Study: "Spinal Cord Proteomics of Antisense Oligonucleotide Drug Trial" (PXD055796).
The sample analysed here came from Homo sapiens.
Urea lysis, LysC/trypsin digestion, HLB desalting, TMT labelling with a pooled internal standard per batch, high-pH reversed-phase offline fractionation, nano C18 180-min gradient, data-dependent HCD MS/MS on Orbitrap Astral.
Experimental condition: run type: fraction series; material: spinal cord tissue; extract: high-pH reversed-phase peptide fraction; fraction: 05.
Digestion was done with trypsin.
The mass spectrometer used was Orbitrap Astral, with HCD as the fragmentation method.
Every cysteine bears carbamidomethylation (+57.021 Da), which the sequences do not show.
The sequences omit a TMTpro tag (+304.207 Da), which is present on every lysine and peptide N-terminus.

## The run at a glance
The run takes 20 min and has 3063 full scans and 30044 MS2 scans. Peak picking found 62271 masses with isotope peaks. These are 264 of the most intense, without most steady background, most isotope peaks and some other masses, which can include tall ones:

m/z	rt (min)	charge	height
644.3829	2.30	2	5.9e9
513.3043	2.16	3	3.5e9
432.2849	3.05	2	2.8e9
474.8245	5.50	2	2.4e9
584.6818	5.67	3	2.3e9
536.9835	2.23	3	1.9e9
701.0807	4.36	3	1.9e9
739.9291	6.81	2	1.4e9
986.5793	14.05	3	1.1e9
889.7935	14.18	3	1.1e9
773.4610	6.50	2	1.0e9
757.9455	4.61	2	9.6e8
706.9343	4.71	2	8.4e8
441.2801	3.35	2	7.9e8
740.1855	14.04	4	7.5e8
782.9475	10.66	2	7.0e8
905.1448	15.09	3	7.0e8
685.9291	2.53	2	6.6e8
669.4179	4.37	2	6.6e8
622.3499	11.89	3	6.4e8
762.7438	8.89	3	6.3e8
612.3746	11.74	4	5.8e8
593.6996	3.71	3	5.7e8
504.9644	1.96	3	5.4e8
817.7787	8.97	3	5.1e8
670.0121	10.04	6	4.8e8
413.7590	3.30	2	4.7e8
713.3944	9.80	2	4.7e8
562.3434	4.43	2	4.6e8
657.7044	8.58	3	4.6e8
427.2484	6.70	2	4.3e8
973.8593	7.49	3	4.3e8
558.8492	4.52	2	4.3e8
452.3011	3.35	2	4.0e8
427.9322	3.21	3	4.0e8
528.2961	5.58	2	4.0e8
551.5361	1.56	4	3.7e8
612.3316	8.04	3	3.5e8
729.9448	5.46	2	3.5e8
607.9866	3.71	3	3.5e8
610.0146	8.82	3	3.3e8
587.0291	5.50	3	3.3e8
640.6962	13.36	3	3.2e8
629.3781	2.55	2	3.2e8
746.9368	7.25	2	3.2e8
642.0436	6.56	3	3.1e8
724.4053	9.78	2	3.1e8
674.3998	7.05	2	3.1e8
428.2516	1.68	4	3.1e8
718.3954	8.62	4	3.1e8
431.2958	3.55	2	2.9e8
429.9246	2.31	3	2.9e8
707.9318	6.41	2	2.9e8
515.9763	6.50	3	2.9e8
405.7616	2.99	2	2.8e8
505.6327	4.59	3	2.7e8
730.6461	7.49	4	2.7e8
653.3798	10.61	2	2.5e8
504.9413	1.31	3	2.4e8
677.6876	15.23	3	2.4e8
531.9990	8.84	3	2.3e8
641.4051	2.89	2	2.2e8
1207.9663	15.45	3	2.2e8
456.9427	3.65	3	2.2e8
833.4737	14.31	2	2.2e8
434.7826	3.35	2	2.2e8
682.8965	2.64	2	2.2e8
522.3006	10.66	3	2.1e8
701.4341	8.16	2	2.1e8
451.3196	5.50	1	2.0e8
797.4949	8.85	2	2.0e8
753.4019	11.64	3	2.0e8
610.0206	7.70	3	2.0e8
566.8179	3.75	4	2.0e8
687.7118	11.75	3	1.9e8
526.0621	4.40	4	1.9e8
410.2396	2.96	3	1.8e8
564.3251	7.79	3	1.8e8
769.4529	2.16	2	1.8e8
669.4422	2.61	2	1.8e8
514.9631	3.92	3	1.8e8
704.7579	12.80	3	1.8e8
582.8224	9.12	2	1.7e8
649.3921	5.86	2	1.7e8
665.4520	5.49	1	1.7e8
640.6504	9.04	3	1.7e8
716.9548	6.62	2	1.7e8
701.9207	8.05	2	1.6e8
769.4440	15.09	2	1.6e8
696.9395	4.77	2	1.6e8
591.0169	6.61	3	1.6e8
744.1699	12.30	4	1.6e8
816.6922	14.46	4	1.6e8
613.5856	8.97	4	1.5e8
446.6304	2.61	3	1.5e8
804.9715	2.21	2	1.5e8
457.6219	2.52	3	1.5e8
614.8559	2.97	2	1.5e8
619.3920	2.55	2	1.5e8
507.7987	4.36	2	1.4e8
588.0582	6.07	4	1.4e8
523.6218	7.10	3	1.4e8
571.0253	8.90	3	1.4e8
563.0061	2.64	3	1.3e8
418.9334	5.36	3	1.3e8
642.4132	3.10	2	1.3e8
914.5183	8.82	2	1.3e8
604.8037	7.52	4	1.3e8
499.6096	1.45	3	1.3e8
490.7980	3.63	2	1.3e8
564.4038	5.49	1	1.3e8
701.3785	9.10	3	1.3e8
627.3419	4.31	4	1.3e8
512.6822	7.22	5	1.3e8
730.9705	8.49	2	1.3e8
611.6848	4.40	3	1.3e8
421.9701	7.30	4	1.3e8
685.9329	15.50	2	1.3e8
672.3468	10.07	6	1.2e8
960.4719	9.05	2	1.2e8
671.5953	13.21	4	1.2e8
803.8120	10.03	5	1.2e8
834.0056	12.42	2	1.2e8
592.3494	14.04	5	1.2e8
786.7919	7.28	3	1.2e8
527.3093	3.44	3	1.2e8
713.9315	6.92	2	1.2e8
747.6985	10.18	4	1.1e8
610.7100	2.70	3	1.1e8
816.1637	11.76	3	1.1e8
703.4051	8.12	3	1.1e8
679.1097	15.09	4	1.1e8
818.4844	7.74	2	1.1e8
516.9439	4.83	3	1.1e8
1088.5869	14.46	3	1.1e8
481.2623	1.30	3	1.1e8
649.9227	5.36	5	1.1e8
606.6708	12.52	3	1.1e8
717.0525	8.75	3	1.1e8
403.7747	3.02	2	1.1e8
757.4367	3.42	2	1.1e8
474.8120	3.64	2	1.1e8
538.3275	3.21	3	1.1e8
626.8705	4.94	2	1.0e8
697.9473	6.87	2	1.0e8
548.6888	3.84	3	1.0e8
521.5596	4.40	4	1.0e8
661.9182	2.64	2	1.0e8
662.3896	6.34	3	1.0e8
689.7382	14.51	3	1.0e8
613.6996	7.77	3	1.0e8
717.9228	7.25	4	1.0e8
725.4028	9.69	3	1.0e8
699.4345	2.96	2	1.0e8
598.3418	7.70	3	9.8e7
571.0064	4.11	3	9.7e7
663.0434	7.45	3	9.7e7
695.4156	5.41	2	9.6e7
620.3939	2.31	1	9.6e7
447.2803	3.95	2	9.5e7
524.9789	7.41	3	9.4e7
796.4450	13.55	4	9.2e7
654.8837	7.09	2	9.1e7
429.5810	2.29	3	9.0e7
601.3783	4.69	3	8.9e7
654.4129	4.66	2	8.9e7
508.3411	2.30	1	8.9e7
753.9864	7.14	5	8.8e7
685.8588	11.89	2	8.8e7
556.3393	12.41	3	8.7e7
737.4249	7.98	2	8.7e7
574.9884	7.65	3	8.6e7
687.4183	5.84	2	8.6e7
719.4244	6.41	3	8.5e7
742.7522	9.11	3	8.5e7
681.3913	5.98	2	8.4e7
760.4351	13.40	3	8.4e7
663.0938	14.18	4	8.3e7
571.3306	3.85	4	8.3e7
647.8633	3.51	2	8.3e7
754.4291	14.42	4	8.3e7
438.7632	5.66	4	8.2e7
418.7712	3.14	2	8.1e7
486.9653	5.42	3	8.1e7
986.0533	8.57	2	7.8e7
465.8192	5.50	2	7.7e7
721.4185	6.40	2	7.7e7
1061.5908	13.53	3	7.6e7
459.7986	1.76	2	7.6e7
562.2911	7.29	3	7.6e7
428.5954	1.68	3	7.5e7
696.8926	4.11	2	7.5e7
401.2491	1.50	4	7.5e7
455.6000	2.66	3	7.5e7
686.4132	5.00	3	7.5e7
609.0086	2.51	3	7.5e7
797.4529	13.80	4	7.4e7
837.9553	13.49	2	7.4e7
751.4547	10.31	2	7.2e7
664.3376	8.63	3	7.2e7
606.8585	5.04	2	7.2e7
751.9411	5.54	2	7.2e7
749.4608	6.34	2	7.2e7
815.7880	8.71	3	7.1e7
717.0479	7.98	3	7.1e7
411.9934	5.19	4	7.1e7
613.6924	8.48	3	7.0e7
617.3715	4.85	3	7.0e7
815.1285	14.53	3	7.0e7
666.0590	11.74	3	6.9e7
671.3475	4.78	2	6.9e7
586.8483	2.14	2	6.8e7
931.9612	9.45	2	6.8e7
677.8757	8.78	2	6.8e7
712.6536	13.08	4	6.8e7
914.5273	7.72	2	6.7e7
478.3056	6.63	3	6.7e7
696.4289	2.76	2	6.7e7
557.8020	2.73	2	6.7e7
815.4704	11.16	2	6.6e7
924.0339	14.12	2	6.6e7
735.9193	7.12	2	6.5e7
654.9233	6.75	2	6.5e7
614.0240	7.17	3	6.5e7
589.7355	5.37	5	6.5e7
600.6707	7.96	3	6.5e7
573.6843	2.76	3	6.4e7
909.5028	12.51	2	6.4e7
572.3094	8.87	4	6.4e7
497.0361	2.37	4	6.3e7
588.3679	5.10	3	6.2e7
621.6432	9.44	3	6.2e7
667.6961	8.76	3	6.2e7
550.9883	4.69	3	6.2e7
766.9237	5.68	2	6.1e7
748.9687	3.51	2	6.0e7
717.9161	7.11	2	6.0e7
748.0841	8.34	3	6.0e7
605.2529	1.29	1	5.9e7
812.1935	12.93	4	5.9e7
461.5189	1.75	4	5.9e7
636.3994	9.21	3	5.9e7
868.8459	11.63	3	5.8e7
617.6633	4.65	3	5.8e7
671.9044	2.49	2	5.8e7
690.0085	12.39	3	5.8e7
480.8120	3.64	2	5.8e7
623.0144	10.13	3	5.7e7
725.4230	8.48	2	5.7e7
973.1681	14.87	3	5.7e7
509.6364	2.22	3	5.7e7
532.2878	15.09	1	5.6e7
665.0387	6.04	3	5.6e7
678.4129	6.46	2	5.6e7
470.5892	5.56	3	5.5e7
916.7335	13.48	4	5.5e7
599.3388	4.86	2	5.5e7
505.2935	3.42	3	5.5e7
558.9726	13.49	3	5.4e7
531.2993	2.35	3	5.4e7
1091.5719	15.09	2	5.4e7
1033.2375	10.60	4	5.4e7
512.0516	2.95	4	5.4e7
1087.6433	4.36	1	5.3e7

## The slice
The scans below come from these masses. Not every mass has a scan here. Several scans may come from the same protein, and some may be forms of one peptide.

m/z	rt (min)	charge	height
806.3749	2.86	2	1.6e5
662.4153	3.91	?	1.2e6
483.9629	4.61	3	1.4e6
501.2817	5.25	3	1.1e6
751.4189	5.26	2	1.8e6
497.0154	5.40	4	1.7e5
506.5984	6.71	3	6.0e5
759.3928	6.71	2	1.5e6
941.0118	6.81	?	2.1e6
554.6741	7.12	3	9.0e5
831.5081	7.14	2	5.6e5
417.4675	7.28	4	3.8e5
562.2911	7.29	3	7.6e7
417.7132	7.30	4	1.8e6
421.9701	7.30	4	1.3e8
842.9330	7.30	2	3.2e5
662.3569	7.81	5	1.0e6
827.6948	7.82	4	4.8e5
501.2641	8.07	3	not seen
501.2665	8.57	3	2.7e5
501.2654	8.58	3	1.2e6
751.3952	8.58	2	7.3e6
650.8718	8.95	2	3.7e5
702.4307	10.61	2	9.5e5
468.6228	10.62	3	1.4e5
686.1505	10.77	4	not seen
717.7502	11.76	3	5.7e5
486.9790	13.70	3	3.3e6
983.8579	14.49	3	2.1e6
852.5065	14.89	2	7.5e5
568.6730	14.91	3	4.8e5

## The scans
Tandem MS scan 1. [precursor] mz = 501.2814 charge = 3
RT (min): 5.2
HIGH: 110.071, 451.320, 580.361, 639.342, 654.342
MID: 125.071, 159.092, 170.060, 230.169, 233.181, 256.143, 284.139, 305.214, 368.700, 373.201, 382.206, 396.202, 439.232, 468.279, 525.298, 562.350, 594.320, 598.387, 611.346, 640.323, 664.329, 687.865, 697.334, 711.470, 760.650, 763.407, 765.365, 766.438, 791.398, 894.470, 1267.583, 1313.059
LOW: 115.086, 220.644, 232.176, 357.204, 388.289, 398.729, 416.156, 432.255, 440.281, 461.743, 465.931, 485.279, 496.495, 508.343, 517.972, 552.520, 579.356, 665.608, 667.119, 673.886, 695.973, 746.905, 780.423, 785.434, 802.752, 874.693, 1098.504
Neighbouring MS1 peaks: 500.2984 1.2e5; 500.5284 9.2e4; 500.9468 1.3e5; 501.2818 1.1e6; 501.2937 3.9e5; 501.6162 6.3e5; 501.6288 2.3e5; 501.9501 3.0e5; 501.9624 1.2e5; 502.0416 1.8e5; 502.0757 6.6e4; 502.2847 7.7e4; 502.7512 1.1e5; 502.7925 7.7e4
Peak assignments:
W immonium 159.09
int PW-CO 256.14
int PW 284.14
whole tag 305.21
y4++ 432.26
a1 440.28
y1 451.32
b1 468.28
b2 525.30
y2-H2O 562.35
y2 580.36
a3 611.35
b3 639.34
y3 766.44
Best candidate: YGNPWEK
Posterior probability: 99%

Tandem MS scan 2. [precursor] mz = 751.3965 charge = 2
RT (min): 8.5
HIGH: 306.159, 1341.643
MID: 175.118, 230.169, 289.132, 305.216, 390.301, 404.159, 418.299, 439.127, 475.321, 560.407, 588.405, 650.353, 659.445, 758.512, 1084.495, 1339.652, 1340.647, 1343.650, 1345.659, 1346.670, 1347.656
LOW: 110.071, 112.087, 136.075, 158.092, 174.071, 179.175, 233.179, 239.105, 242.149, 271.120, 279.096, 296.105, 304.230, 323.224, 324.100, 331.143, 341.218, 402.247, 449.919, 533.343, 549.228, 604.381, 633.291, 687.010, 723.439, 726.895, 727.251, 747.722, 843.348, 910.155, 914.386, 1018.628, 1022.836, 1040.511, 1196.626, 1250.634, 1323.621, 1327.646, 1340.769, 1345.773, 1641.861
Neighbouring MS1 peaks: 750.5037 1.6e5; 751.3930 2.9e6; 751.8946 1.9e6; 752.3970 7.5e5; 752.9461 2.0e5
Peak assignments:
R-NH3 immonium 112.09
Y immonium 136.08
y1-NH3 158.09
y1 175.12
int GLA 242.15
int YD 279.10
y2-NH3 289.13
int CY-CO 296.11
whole tag 305.22
y2 306.16
int CY 324.10
int AVC 331.14
int GLAV 341.22
a1 390.30
y3-NH3 404.16
b1 418.30
int CYD 439.13
b2 475.32
a3 560.41
b3 588.41
b4 659.45
y5-NH3 727.25
b5 758.51
y6 843.35
y7 914.39
y9 1084.50
b8 1196.63
b9 1327.65
Best candidate: IGLAVCYDMR
Posterior probability: 99%

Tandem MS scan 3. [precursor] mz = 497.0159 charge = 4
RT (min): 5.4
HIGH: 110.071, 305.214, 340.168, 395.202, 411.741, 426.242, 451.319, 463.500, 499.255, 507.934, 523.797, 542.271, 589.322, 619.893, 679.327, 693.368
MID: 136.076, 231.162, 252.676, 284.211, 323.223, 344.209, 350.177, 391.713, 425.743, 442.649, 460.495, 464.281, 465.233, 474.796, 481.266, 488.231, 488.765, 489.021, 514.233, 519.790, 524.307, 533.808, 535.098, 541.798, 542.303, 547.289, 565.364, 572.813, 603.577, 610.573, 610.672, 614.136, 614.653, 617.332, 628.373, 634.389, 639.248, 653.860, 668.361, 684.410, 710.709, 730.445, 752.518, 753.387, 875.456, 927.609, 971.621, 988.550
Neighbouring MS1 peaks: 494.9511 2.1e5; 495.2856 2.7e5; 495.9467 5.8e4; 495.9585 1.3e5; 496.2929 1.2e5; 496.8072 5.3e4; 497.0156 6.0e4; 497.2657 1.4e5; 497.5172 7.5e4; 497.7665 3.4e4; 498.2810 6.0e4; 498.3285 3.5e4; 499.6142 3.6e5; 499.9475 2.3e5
Peak assignments:
H immonium 110.07
Y immonium 136.08
b1++ 231.16
whole tag 305.21
y5++ 340.17
b3++ 344.21
y3 395.20
b4++ 425.74
b5++ 499.26
y4 542.27
b6-NH3++ 547.29
b8++ 653.86
y5 679.33
y7 875.46
y8 988.55
Best candidate: RPEYM(+15.99)LPVHFYGR
Posterior probability: 99%

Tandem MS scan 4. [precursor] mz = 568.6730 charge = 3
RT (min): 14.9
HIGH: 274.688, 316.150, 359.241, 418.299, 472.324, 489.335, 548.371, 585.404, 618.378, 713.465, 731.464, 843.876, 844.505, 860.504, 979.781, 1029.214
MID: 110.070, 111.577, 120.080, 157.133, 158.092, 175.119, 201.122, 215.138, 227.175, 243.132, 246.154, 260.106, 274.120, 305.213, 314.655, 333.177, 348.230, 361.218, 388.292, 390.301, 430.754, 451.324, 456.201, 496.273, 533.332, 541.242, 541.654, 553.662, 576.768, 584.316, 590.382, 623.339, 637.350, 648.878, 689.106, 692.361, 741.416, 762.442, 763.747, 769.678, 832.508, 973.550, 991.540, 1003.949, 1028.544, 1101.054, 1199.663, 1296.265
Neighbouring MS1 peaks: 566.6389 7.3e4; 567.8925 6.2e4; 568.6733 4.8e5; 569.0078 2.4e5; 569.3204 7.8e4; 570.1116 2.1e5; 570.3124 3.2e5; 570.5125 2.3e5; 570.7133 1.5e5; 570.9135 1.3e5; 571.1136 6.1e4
Peak assignments:
y1-NH3 158.09
y1 175.12
int EL-CO 215.14
int LL 227.18
int EL 243.13
y2 246.15
int MQ 260.11
whole tag 305.21
y3 359.24
a1 390.30
b1 418.30
y4 472.32
b2 489.34
y5 585.40
a3 590.38
b3 618.38
y6 713.47
b4 731.46
a5 832.51
y7 844.51
b5 860.50
y8 973.55
b6 991.54
Best candidate: IAELEMQLLLAR
Posterior probability: 99%

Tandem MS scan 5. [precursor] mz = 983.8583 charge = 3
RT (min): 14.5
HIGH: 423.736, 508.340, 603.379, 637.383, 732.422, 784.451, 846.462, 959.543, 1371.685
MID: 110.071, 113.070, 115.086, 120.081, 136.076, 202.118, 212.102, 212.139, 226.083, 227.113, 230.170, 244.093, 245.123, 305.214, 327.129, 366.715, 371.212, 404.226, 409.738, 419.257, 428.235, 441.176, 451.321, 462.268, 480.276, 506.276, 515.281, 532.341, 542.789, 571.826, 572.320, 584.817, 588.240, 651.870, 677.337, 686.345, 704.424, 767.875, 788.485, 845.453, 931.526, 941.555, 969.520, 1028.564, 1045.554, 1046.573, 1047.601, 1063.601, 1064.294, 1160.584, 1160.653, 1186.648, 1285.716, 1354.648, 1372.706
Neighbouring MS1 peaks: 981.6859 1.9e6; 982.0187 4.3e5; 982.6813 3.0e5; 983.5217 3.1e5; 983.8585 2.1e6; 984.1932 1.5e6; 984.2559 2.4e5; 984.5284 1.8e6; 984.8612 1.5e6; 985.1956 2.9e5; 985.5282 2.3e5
Peak assignments:
F immonium 120.08
Y immonium 136.08
int PN 212.10
int EN-H2O 226.08
int EN 244.09
whole tag 305.21
int PND 327.13
b1 419.26
int PNDN 441.18
y1 451.32
y2 508.34
b2 532.34
int PNDNF 588.24
b3 603.38
y3 637.38
y9-H2O++ 677.34
y9++ 686.35
a4 704.42
b4 732.42
y10++ 767.88
y4 784.45
b5 846.46
y5 931.53
b6 959.54
b7-H2O 1028.56
y6 1045.55
b7 1046.57
y7 1160.58
y9-NH3 1354.65
y9 1371.69
Best candidate: NLAENISRVLYPNDNFFEGK at M+1
Posterior probability: 80%
Next best: NLAENISRVLYPN(+0.98)DNFFEGK (confidence 10%)
Either deamidation, or the instrument picked a heavier isotope.

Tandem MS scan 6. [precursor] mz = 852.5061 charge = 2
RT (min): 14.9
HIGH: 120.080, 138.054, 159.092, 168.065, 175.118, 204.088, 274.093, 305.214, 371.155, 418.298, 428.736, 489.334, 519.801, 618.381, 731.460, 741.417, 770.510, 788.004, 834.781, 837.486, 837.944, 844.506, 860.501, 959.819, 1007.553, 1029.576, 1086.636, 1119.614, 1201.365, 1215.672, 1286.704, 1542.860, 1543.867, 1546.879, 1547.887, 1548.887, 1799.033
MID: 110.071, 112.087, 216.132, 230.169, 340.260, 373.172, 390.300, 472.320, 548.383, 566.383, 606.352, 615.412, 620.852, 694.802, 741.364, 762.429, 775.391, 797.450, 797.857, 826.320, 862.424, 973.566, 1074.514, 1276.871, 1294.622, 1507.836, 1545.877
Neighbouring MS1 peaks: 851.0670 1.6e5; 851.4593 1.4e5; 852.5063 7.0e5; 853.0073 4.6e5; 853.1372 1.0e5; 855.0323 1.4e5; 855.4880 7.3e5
The same neutral mass as scan 4, at another charge and at about the same time. Recurring here: scan 4's b1, b2, b3, b4, b5, y1, y4 and y7.
Peak assignments:
R-NH3 immonium 112.09
y1 175.12
whole tag 305.21
int LLL 340.26
a1 390.30
b1 418.30
y4 472.32
b2 489.33
b3 618.38
b4 731.46
y7 844.51
b5 860.50
y9 1086.64
y10 1215.67
y11 1286.70
Best candidate: IAELEMQLLLAR
Posterior probability: 99%

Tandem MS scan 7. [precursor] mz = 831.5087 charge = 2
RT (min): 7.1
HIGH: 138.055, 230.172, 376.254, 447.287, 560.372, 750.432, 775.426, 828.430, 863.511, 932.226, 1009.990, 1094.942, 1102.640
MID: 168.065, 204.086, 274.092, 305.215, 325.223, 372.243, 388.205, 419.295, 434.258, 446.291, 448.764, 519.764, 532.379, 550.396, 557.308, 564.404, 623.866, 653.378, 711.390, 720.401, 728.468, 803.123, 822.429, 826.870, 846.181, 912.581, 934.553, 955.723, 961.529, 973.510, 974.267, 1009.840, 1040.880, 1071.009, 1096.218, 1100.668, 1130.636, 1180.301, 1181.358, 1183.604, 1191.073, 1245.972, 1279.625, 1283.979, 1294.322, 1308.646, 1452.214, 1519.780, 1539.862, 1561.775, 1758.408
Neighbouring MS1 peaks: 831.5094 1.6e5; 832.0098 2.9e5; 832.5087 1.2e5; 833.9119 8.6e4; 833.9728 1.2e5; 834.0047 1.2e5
Peak assignments:
whole tag 305.22
b1 376.25
a2 419.30
b2 447.29
a3 532.38
b3 560.37
y3 653.38
b5 728.47
y4 750.43
y5 863.51
b7 912.58
y6 934.55
y8 1102.64
Best candidate: AAIPAALPSDK
Posterior probability: 99%

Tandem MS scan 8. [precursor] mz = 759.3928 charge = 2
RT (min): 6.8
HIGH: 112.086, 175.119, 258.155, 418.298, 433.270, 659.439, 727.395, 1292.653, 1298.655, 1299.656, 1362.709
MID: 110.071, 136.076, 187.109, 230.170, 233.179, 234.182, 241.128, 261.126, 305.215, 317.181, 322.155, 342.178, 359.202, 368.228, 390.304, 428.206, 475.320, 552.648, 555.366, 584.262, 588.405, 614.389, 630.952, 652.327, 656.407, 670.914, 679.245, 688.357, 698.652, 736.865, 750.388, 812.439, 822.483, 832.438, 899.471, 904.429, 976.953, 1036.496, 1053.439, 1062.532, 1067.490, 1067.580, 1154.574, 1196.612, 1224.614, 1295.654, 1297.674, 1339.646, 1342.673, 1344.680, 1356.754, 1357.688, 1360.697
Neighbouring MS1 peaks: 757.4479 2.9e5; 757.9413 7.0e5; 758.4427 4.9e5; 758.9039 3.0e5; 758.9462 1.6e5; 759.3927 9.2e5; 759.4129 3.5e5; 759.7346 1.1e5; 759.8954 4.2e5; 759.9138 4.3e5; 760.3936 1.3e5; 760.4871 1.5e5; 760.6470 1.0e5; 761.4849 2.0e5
Relative to scan 2, the neutral mass is about 15.99 Da heavier. Recurring here: scan 2's b1, b2, b3, b4, b8 and y1. Shifted by that mass: that scan's y2 to 322.16.
Peak assignments:
R-NH3 immonium 112.09
Y immonium 136.08
y1 175.12
y2-CH4SO 258.16
whole tag 305.22
y2 322.16
a1 390.30
b1 418.30
b2 475.32
b3 588.41
b4 659.44
p-CH4SO++ 727.40
p-H2O++ 750.39
b8 1196.61
Best candidate: IGLAVCYDM(+15.99)R
Posterior probability: 99%

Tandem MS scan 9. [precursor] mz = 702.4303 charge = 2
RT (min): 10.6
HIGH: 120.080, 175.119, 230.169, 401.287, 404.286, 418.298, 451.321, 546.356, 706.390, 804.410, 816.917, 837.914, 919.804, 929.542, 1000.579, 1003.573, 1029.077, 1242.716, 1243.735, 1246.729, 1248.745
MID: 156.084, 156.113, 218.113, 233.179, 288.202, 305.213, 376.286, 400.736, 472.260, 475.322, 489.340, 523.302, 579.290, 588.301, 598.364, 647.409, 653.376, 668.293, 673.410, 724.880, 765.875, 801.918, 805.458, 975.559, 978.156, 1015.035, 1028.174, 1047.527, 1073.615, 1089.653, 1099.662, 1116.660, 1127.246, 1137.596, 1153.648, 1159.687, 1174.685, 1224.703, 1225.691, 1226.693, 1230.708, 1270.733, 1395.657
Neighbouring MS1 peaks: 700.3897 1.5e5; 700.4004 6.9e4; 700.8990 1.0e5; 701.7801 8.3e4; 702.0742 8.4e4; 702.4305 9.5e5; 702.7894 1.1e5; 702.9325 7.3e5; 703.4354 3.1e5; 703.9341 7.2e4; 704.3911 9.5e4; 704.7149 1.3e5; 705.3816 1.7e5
Peak assignments:
y1 175.12
y2 288.20
whole tag 305.21
a1 376.29
y3 401.29
b1 404.29
b2 475.32
b3 546.36
b4 647.41
y8 929.54
y9 1000.58
b7 1003.57
b8 1116.66
Best candidate: VAATLQDIIR
Posterior probability: 99%

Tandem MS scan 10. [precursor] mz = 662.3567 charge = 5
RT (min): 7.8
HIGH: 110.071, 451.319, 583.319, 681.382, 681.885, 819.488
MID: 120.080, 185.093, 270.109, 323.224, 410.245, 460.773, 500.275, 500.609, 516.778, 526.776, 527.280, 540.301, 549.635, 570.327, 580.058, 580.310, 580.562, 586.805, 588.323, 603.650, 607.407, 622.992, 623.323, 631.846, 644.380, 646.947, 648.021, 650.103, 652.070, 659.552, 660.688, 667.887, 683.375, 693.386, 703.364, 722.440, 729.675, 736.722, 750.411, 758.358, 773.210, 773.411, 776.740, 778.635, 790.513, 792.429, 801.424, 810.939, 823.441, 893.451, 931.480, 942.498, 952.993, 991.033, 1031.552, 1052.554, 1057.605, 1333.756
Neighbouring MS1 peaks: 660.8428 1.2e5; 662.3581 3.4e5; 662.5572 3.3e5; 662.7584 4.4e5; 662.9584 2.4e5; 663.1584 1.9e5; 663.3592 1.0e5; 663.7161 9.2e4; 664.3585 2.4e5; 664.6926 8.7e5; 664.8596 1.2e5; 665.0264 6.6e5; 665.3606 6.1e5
Peak assignments:
H immonium 110.07
F immonium 120.08
int PDG 270.11
y5++ 410.25
y1 451.32
y6++ 460.77
b10+++ 500.28
b10+++ iso1 500.61
b6++ 526.78
b6++ iso1 527.28
b7++ 583.32
b12+++ 603.65
y3 607.41
b8-NH3++ 623.32
b8++ 631.85
b9++ 681.38
b9++ iso1 681.89
y4 722.44
y5 819.49
b11++ 823.44
y20+++ 893.45
b6 1052.55
y7 1057.61
Best candidate: ARPEYMLPVHFYGRVEHTPDGVK at M+1
Posterior probability: 90%

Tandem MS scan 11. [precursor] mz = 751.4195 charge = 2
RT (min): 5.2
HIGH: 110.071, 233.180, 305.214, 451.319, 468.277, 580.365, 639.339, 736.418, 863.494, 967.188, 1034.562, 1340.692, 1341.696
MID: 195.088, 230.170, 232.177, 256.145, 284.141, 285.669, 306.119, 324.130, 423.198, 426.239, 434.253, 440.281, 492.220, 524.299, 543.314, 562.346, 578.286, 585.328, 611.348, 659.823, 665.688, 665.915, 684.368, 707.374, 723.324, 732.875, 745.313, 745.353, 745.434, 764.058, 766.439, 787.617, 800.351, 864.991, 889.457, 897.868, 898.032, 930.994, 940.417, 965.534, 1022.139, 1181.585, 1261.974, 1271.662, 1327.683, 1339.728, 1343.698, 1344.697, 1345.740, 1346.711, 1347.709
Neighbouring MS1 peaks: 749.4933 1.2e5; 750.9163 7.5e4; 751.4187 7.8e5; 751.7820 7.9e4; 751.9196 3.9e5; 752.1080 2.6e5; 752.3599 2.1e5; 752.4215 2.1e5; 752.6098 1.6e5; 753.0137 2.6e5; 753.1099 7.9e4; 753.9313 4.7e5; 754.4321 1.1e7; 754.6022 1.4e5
Same neutral mass as scan 1, at another charge and at about the same time. Shared peaks include that scan's b1, b3, y1, y2 and y3.
Peak assignments:
whole tag 305.21
a1 440.28
y1 451.32
b1 468.28
y2-H2O 562.35
y2 580.37
a3 611.35
b3 639.34
y3 766.44
y4 863.49
y6 1034.56
Best candidate: YGNPWEK
Posterior probability: 95%

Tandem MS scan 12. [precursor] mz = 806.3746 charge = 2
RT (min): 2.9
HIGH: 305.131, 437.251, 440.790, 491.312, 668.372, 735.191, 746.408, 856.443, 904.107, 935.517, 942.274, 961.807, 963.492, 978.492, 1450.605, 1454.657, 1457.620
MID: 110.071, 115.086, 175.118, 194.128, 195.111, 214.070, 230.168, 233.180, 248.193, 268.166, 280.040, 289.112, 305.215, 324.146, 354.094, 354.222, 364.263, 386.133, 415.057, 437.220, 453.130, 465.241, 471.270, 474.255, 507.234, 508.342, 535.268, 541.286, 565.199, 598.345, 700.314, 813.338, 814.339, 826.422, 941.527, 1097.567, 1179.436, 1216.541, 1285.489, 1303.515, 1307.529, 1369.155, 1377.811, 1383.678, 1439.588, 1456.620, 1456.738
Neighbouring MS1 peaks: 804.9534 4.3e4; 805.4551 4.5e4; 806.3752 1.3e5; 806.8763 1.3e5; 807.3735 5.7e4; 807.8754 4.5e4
Peak assignments:
whole tag 305.22
a1 437.25
b1 465.24
y2-NH3 491.31
y2 508.34
y3 668.37
b4 813.34
b4 iso1 814.34
Best candidate: CCMGMCGK
Posterior probability: 90%

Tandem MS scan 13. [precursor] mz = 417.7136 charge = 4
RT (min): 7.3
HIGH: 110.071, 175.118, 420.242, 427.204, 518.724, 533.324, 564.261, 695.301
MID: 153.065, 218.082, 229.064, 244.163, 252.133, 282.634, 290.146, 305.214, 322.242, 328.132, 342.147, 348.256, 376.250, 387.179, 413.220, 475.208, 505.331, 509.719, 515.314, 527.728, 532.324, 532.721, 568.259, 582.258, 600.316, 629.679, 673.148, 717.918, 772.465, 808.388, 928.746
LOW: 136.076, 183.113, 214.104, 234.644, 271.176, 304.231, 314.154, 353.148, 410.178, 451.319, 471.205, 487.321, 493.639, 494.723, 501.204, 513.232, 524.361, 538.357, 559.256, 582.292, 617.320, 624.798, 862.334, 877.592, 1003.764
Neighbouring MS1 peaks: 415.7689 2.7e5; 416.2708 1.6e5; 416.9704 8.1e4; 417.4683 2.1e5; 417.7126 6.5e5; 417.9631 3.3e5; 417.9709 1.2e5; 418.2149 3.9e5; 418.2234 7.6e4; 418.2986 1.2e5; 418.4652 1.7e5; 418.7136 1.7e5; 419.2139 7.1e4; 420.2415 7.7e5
Peak assignments:
H immonium 110.07
y1 175.12
y3++ 214.10
int N(-17.03)M 229.06
y4++ 282.63
y2 290.15
whole tag 305.21
int VN(-17.03)M 328.13
int N(-17.03)ML 342.15
y3-NH3 410.18
b1 420.24
y3 427.20
a2 505.33
y8-H2O++ 509.72
int MLMH 513.23
b2-H2O 515.31
y8++ 518.72
b2 533.32
y9-H2O++ 559.26
y4 564.26
y9++ 568.26
y10++ 624.80
y5 695.30
y6 808.39
Best candidate: DIVN(-17.03)MLMHHDR
Posterior probability: 70%

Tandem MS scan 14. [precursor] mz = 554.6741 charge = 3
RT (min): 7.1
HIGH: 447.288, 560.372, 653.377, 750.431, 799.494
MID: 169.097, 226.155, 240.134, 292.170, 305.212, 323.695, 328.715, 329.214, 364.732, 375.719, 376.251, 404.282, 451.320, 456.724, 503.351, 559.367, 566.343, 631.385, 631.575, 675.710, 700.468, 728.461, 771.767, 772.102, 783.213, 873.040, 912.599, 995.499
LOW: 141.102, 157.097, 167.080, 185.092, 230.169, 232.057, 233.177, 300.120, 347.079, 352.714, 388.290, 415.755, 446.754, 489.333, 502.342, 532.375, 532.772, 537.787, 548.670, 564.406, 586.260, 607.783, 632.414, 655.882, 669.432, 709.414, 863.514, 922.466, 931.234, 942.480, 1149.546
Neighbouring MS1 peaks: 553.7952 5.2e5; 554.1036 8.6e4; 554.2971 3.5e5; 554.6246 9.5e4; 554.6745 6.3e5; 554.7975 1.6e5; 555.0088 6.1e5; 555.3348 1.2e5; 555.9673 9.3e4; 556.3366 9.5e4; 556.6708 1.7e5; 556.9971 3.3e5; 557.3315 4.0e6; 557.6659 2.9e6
The same neutral mass as scan 7, in a different charge state and at about the same time. Recurring here: scan 7's b1, b2, b3, b5, y3, y4 and y5.
Peak assignments:
int PA-CO 141.10
int PS-CO 157.10
int PS-H2O 167.08
int PA 169.10
int PS 185.09
int PAA 240.13
int PSD 300.12
whole tag 305.21
y4++ 375.72
b1 376.25
b2 447.29
y1 451.32
a3 532.38
p-H2O+++ 548.67
b3 560.37
y2 566.34
y3 653.38
a5 700.47
b5 728.46
y4 750.43
b6 799.49
y5 863.51
Best candidate: AAIPAALPSDK
Posterior probability: 99%

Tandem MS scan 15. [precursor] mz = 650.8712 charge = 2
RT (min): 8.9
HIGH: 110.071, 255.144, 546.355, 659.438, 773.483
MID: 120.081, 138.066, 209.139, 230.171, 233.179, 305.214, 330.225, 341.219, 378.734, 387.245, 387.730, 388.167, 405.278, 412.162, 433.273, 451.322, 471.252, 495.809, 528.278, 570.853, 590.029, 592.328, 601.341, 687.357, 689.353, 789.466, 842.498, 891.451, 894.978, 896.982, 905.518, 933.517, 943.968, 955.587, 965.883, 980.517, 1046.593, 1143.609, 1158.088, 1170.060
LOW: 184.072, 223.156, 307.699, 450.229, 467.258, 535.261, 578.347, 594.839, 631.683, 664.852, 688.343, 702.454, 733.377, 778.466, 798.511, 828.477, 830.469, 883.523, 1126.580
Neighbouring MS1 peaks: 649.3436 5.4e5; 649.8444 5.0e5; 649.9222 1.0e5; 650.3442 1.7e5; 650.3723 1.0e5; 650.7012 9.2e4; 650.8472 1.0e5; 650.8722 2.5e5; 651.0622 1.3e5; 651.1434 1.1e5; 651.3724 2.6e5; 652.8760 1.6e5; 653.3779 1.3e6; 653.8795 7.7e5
Peak assignments:
H immonium 110.07
y2 255.14
whole tag 305.21
int LLN 341.22
a1 405.28
b1 433.27
b2 546.36
b7++ 592.33
b3 659.44
b4 773.48
a5 905.52
b5 933.52
b6 1046.59
Best candidate: QLLNCLHV
Posterior probability: 99%

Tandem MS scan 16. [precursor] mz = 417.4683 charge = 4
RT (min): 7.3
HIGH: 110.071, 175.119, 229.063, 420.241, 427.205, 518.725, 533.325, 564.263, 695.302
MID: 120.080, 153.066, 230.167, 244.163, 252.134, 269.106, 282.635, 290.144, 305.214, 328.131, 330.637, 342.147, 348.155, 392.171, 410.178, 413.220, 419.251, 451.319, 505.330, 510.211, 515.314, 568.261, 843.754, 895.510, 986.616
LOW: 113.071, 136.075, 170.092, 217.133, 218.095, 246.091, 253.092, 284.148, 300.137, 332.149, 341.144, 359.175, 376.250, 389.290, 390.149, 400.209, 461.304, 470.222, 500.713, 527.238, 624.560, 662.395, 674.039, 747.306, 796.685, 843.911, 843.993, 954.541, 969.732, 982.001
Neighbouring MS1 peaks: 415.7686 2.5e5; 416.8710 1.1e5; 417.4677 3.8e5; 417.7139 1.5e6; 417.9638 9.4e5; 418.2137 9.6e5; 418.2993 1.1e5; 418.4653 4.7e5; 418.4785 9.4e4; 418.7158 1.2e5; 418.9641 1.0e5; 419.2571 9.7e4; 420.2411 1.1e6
Peak assignments: no assignments
Best candidate: no reliable match

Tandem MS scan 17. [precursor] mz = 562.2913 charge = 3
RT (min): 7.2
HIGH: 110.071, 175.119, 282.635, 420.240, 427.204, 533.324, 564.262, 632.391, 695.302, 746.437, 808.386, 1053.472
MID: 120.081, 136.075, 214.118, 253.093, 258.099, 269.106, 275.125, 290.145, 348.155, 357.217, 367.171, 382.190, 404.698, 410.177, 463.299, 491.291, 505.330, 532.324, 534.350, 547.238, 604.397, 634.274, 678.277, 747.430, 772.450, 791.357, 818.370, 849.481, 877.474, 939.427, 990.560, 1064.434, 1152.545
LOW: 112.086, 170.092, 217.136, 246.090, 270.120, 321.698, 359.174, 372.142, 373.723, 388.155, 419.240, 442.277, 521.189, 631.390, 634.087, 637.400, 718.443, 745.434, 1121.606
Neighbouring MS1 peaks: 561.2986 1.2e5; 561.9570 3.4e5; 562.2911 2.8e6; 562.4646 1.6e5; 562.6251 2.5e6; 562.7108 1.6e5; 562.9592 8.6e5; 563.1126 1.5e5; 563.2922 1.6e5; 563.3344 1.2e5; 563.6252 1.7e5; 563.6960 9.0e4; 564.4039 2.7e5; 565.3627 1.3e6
Peak assignments:
H immonium 110.07
R-NH3 immonium 112.09
y1 175.12
int VN 214.12
int NM 246.09
int HD 253.09
int MH 269.11
int HH 275.13
y4++ 282.64
y2 290.15
y5++ 348.16
int NML 359.17
int LMH 382.19
y6++ 404.70
y3-NH3 410.18
b1 420.24
y3 427.20
a2 505.33
int MHHD 521.19
b2 533.32
y4-NH3 547.24
y4 564.26
a3 604.40
b3 632.39
y5-NH3 678.28
y5 695.30
a4 718.44
b4 746.44
y6-NH3 791.36
y6 808.39
a5 849.48
b5 877.47
y7 939.43
b6 990.56
y8 1053.47
b7 1121.61
y9 1152.55
Best candidate: DIVNMLMHHDR
Posterior probability: 99%

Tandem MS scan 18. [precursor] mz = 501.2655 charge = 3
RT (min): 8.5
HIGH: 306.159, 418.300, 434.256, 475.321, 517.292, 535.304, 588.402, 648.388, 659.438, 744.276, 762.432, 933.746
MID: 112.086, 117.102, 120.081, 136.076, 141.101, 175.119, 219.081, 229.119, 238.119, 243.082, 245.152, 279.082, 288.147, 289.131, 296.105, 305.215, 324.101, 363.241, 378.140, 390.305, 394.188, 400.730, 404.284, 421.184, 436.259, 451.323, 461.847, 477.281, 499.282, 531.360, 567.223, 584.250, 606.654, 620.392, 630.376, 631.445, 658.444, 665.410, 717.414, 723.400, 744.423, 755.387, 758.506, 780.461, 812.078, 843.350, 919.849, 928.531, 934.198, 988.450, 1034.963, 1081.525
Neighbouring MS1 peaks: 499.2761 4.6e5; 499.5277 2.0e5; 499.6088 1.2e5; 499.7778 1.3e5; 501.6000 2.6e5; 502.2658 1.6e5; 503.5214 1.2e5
Same neutral mass as scan 2, in a different charge state and at about the same time. Shared peaks include that scan's b1, b2, b3, b4, b5, y1, y2 and y6.
Peak assignments:
R-NH3 immonium 112.09
Y immonium 136.08
y1 175.12
y2-H2O 288.15
y2-NH3 289.13
int CY-CO 296.11
whole tag 305.22
y2 306.16
int CY 324.10
a1 390.31
b1 418.30
y3 421.18
b2 475.32
y4-NH3 567.22
y4 584.25
b3 588.40
a4 631.45
b4 659.44
y5 744.28
b5 758.51
y6 843.35
Best candidate: IGLAVCYDMR
Posterior probability: 99%

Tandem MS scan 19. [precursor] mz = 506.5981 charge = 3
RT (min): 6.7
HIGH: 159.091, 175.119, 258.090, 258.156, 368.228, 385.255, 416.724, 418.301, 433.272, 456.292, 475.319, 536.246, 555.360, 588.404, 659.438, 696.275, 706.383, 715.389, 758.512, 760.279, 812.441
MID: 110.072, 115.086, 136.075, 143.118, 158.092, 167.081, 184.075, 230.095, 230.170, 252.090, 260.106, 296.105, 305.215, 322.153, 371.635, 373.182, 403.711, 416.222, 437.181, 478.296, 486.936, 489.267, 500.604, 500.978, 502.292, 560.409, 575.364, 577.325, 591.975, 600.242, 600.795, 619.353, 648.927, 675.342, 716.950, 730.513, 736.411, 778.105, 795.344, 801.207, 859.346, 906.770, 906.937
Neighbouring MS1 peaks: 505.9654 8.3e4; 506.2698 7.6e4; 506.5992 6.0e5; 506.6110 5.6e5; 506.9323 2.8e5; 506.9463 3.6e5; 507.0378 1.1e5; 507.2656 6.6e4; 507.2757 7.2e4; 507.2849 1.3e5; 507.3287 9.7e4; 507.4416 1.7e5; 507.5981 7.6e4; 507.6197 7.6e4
Same neutral mass as scan 8, at another charge and at about the same time. The peaks in common include that scan's b1, b2, b3, b4, y1 and y2.
Peak assignments:
Y immonium 136.08
y1-NH3 158.09
y1 175.12
y2-CH4SO 258.16
whole tag 305.22
y2 322.15
y5-H2O++ 371.64
y3-CH4SO 373.18
b1 418.30
y3 437.18
b2 475.32
y4-CH4SO 536.25
a3 560.41
b3 588.40
y4 600.24
b4 659.44
y5-CH4SO 696.28
a5 730.51
b5 758.51
y5 760.28
y6-CH4SO 795.34
y6 859.35
Best candidate: IGLAVCYDM(+15.99)R
Posterior probability: 99%
Likely also present: QWSPCVAPLR, 3+, precursor 506.61. Ions: y3 385.26, y4 456.29, y5 555.36, b2 619.35, b3 706.38, y6 715.39, y7 812.44

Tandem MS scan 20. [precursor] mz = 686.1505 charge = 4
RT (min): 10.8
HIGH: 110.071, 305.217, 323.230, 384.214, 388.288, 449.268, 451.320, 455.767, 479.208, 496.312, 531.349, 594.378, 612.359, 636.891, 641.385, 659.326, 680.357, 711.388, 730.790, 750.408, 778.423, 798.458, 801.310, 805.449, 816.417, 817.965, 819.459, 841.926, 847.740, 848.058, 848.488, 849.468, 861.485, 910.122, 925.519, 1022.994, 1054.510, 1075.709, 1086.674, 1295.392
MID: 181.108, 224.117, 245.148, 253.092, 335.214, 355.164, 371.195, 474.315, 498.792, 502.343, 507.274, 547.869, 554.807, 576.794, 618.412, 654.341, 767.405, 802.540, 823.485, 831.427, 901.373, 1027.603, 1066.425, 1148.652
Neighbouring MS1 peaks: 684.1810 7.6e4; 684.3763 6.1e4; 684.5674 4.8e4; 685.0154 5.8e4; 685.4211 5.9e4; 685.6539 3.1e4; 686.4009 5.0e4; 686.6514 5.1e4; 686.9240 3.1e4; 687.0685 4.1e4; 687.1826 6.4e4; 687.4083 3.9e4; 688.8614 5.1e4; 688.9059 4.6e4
Peak assignments:
H immonium 110.07
y1 451.32
y6++ 496.31
y8++ 594.38
b3 618.41
y12-H2O++ 817.97
b15++ 925.52
Best candidate: LVTSIGDVVNHDPVVGDRLK
Posterior probability: 90%

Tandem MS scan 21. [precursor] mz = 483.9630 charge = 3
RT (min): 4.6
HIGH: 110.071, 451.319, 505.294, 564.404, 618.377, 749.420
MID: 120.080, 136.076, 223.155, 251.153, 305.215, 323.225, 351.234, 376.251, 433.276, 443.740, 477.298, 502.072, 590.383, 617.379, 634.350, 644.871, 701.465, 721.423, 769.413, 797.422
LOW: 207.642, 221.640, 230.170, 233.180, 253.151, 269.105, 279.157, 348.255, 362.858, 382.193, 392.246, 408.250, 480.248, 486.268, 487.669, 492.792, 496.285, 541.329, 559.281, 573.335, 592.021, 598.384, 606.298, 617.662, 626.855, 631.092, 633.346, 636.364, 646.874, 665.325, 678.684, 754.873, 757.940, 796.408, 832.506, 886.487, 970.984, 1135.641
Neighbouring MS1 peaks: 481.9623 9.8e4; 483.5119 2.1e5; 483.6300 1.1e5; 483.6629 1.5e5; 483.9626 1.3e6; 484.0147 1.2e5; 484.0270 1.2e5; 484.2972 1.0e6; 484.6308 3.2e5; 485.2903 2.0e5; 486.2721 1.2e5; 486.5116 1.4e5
Peak assignments:
H immonium 110.07
int HI-CO 223.16
int HI 251.15
int MH 269.11
whole tag 305.22
a1 348.26
y3++ 351.23
b1 376.25
int IMH 382.19
b5++ 443.74
y1 451.32
a2 477.30
b2 505.29
y2 564.40
a3 590.38
b3 618.38
y3 701.47
a4 721.42
b4 749.42
y4 832.51
b5 886.49
Best candidate: AEIMHIK
Posterior probability: 99%

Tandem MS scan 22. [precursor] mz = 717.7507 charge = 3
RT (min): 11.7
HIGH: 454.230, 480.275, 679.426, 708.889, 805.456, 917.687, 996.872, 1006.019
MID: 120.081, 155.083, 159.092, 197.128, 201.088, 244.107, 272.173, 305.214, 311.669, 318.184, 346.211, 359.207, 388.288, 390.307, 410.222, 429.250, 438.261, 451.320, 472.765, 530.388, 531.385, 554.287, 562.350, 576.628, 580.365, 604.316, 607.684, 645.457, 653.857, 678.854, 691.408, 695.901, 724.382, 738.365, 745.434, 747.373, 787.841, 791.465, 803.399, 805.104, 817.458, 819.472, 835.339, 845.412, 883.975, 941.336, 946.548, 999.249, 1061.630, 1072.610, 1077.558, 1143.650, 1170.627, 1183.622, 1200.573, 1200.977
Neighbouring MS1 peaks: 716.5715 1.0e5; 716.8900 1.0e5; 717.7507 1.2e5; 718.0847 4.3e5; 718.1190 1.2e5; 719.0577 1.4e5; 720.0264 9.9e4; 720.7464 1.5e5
Peak assignments:
whole tag 305.21
a1 390.31
y1 451.32
int PGLAD 454.23
b2 531.39
y2-H2O 562.35
y2 580.37
y3 679.43
b3 691.41
b4 805.46
y7-H2O 1061.63
b7 1072.61
b8 1143.65
Best candidate: LLCNPGLADTIVEK
Posterior probability: 99%

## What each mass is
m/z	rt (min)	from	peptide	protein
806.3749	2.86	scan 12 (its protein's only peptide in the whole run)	CCMGMCGK	SLPI (rests on one peptide)
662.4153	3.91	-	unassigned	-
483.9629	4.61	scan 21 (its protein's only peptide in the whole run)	AEIMHIK	ANO6 (rests on one peptide)
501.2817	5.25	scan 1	YGNPWEK	PYGB (or a close relative)
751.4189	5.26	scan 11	YGNPWEK	PYGB (or a close relative)
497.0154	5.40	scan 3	RPEYM(+15.99)LPVHFYGR	PYGB
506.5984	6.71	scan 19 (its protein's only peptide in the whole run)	IGLAVCYDM(+15.99)R	NIT1 (rests on one peptide)
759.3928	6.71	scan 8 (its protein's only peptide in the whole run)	IGLAVCYDM(+15.99)R	NIT1 (rests on one peptide)
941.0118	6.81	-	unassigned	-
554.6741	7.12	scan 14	AAIPAALPSDK	CYP27A1
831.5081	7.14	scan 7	AAIPAALPSDK	CYP27A1
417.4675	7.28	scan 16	unassigned	-
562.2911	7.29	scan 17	DIVNMLMHHDR	PYGB (or a close relative)
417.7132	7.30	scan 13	DIVN(-17.03)MLMHHDR (uncertain)	PYGB (or a close relative), if the peptide is right
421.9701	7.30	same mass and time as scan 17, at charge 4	DIVNMLMHHDR	PYGB (or a close relative)
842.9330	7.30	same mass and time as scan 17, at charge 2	DIVNMLMHHDR	PYGB (or a close relative)
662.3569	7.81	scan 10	ARPEYMLPVHFYGRVEHTPDGVK at M+1	PYGB
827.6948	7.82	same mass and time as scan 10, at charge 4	ARPEYMLPVHFYGRVEHTPDGVK at M+1	PYGB
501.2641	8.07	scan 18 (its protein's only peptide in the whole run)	IGLAVCYDMR	NIT1 (rests on one peptide)
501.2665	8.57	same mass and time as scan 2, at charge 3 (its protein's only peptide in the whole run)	IGLAVCYDMR	NIT1 (rests on one peptide)
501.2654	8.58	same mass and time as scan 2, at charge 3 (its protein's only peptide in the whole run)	IGLAVCYDMR	NIT1 (rests on one peptide)
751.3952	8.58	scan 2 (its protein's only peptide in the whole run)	IGLAVCYDMR	NIT1 (rests on one peptide)
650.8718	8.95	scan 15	QLLNCLHV	PYGB (or a close relative)
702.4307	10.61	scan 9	VAATLQDIIR	PYGB (or a close relative)
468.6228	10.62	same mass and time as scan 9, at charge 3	VAATLQDIIR	PYGB (or a close relative)
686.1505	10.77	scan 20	LVTSIGDVVNHDPVVGDRLK	PYGB
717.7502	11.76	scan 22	LLCNPGLADTIVEK	PYGB
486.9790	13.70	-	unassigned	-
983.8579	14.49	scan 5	NLAENISRVLYPNDNFFEGK at M+1 (uncertain)	PYGB (or a close relative)
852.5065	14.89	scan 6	IAELEMQLLLAR	CYP27A1
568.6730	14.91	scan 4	IAELEMQLLLAR	CYP27A1

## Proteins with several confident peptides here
- Scans 1, 3, 5, 9, 10, 11, 15, 17, 20 and 22: 9 peptides of Glycogen phosphorylase, brain form (PYGB, P11216). These scans cover residues 186-215, 271-290, 301-310, 494-507, 577-584, 623-642 and 761-771 of its 843 residues. 5 of the peptides could also come from a close relative. Scan 13 may belong here too.
- Scans 4, 6, 7 and 14: 2 peptides of Sterol 26-hydroxylase, mitochondrial (CYP27A1, Q02318). These scans cover residues 29-39 and 481-492 of its 531 residues.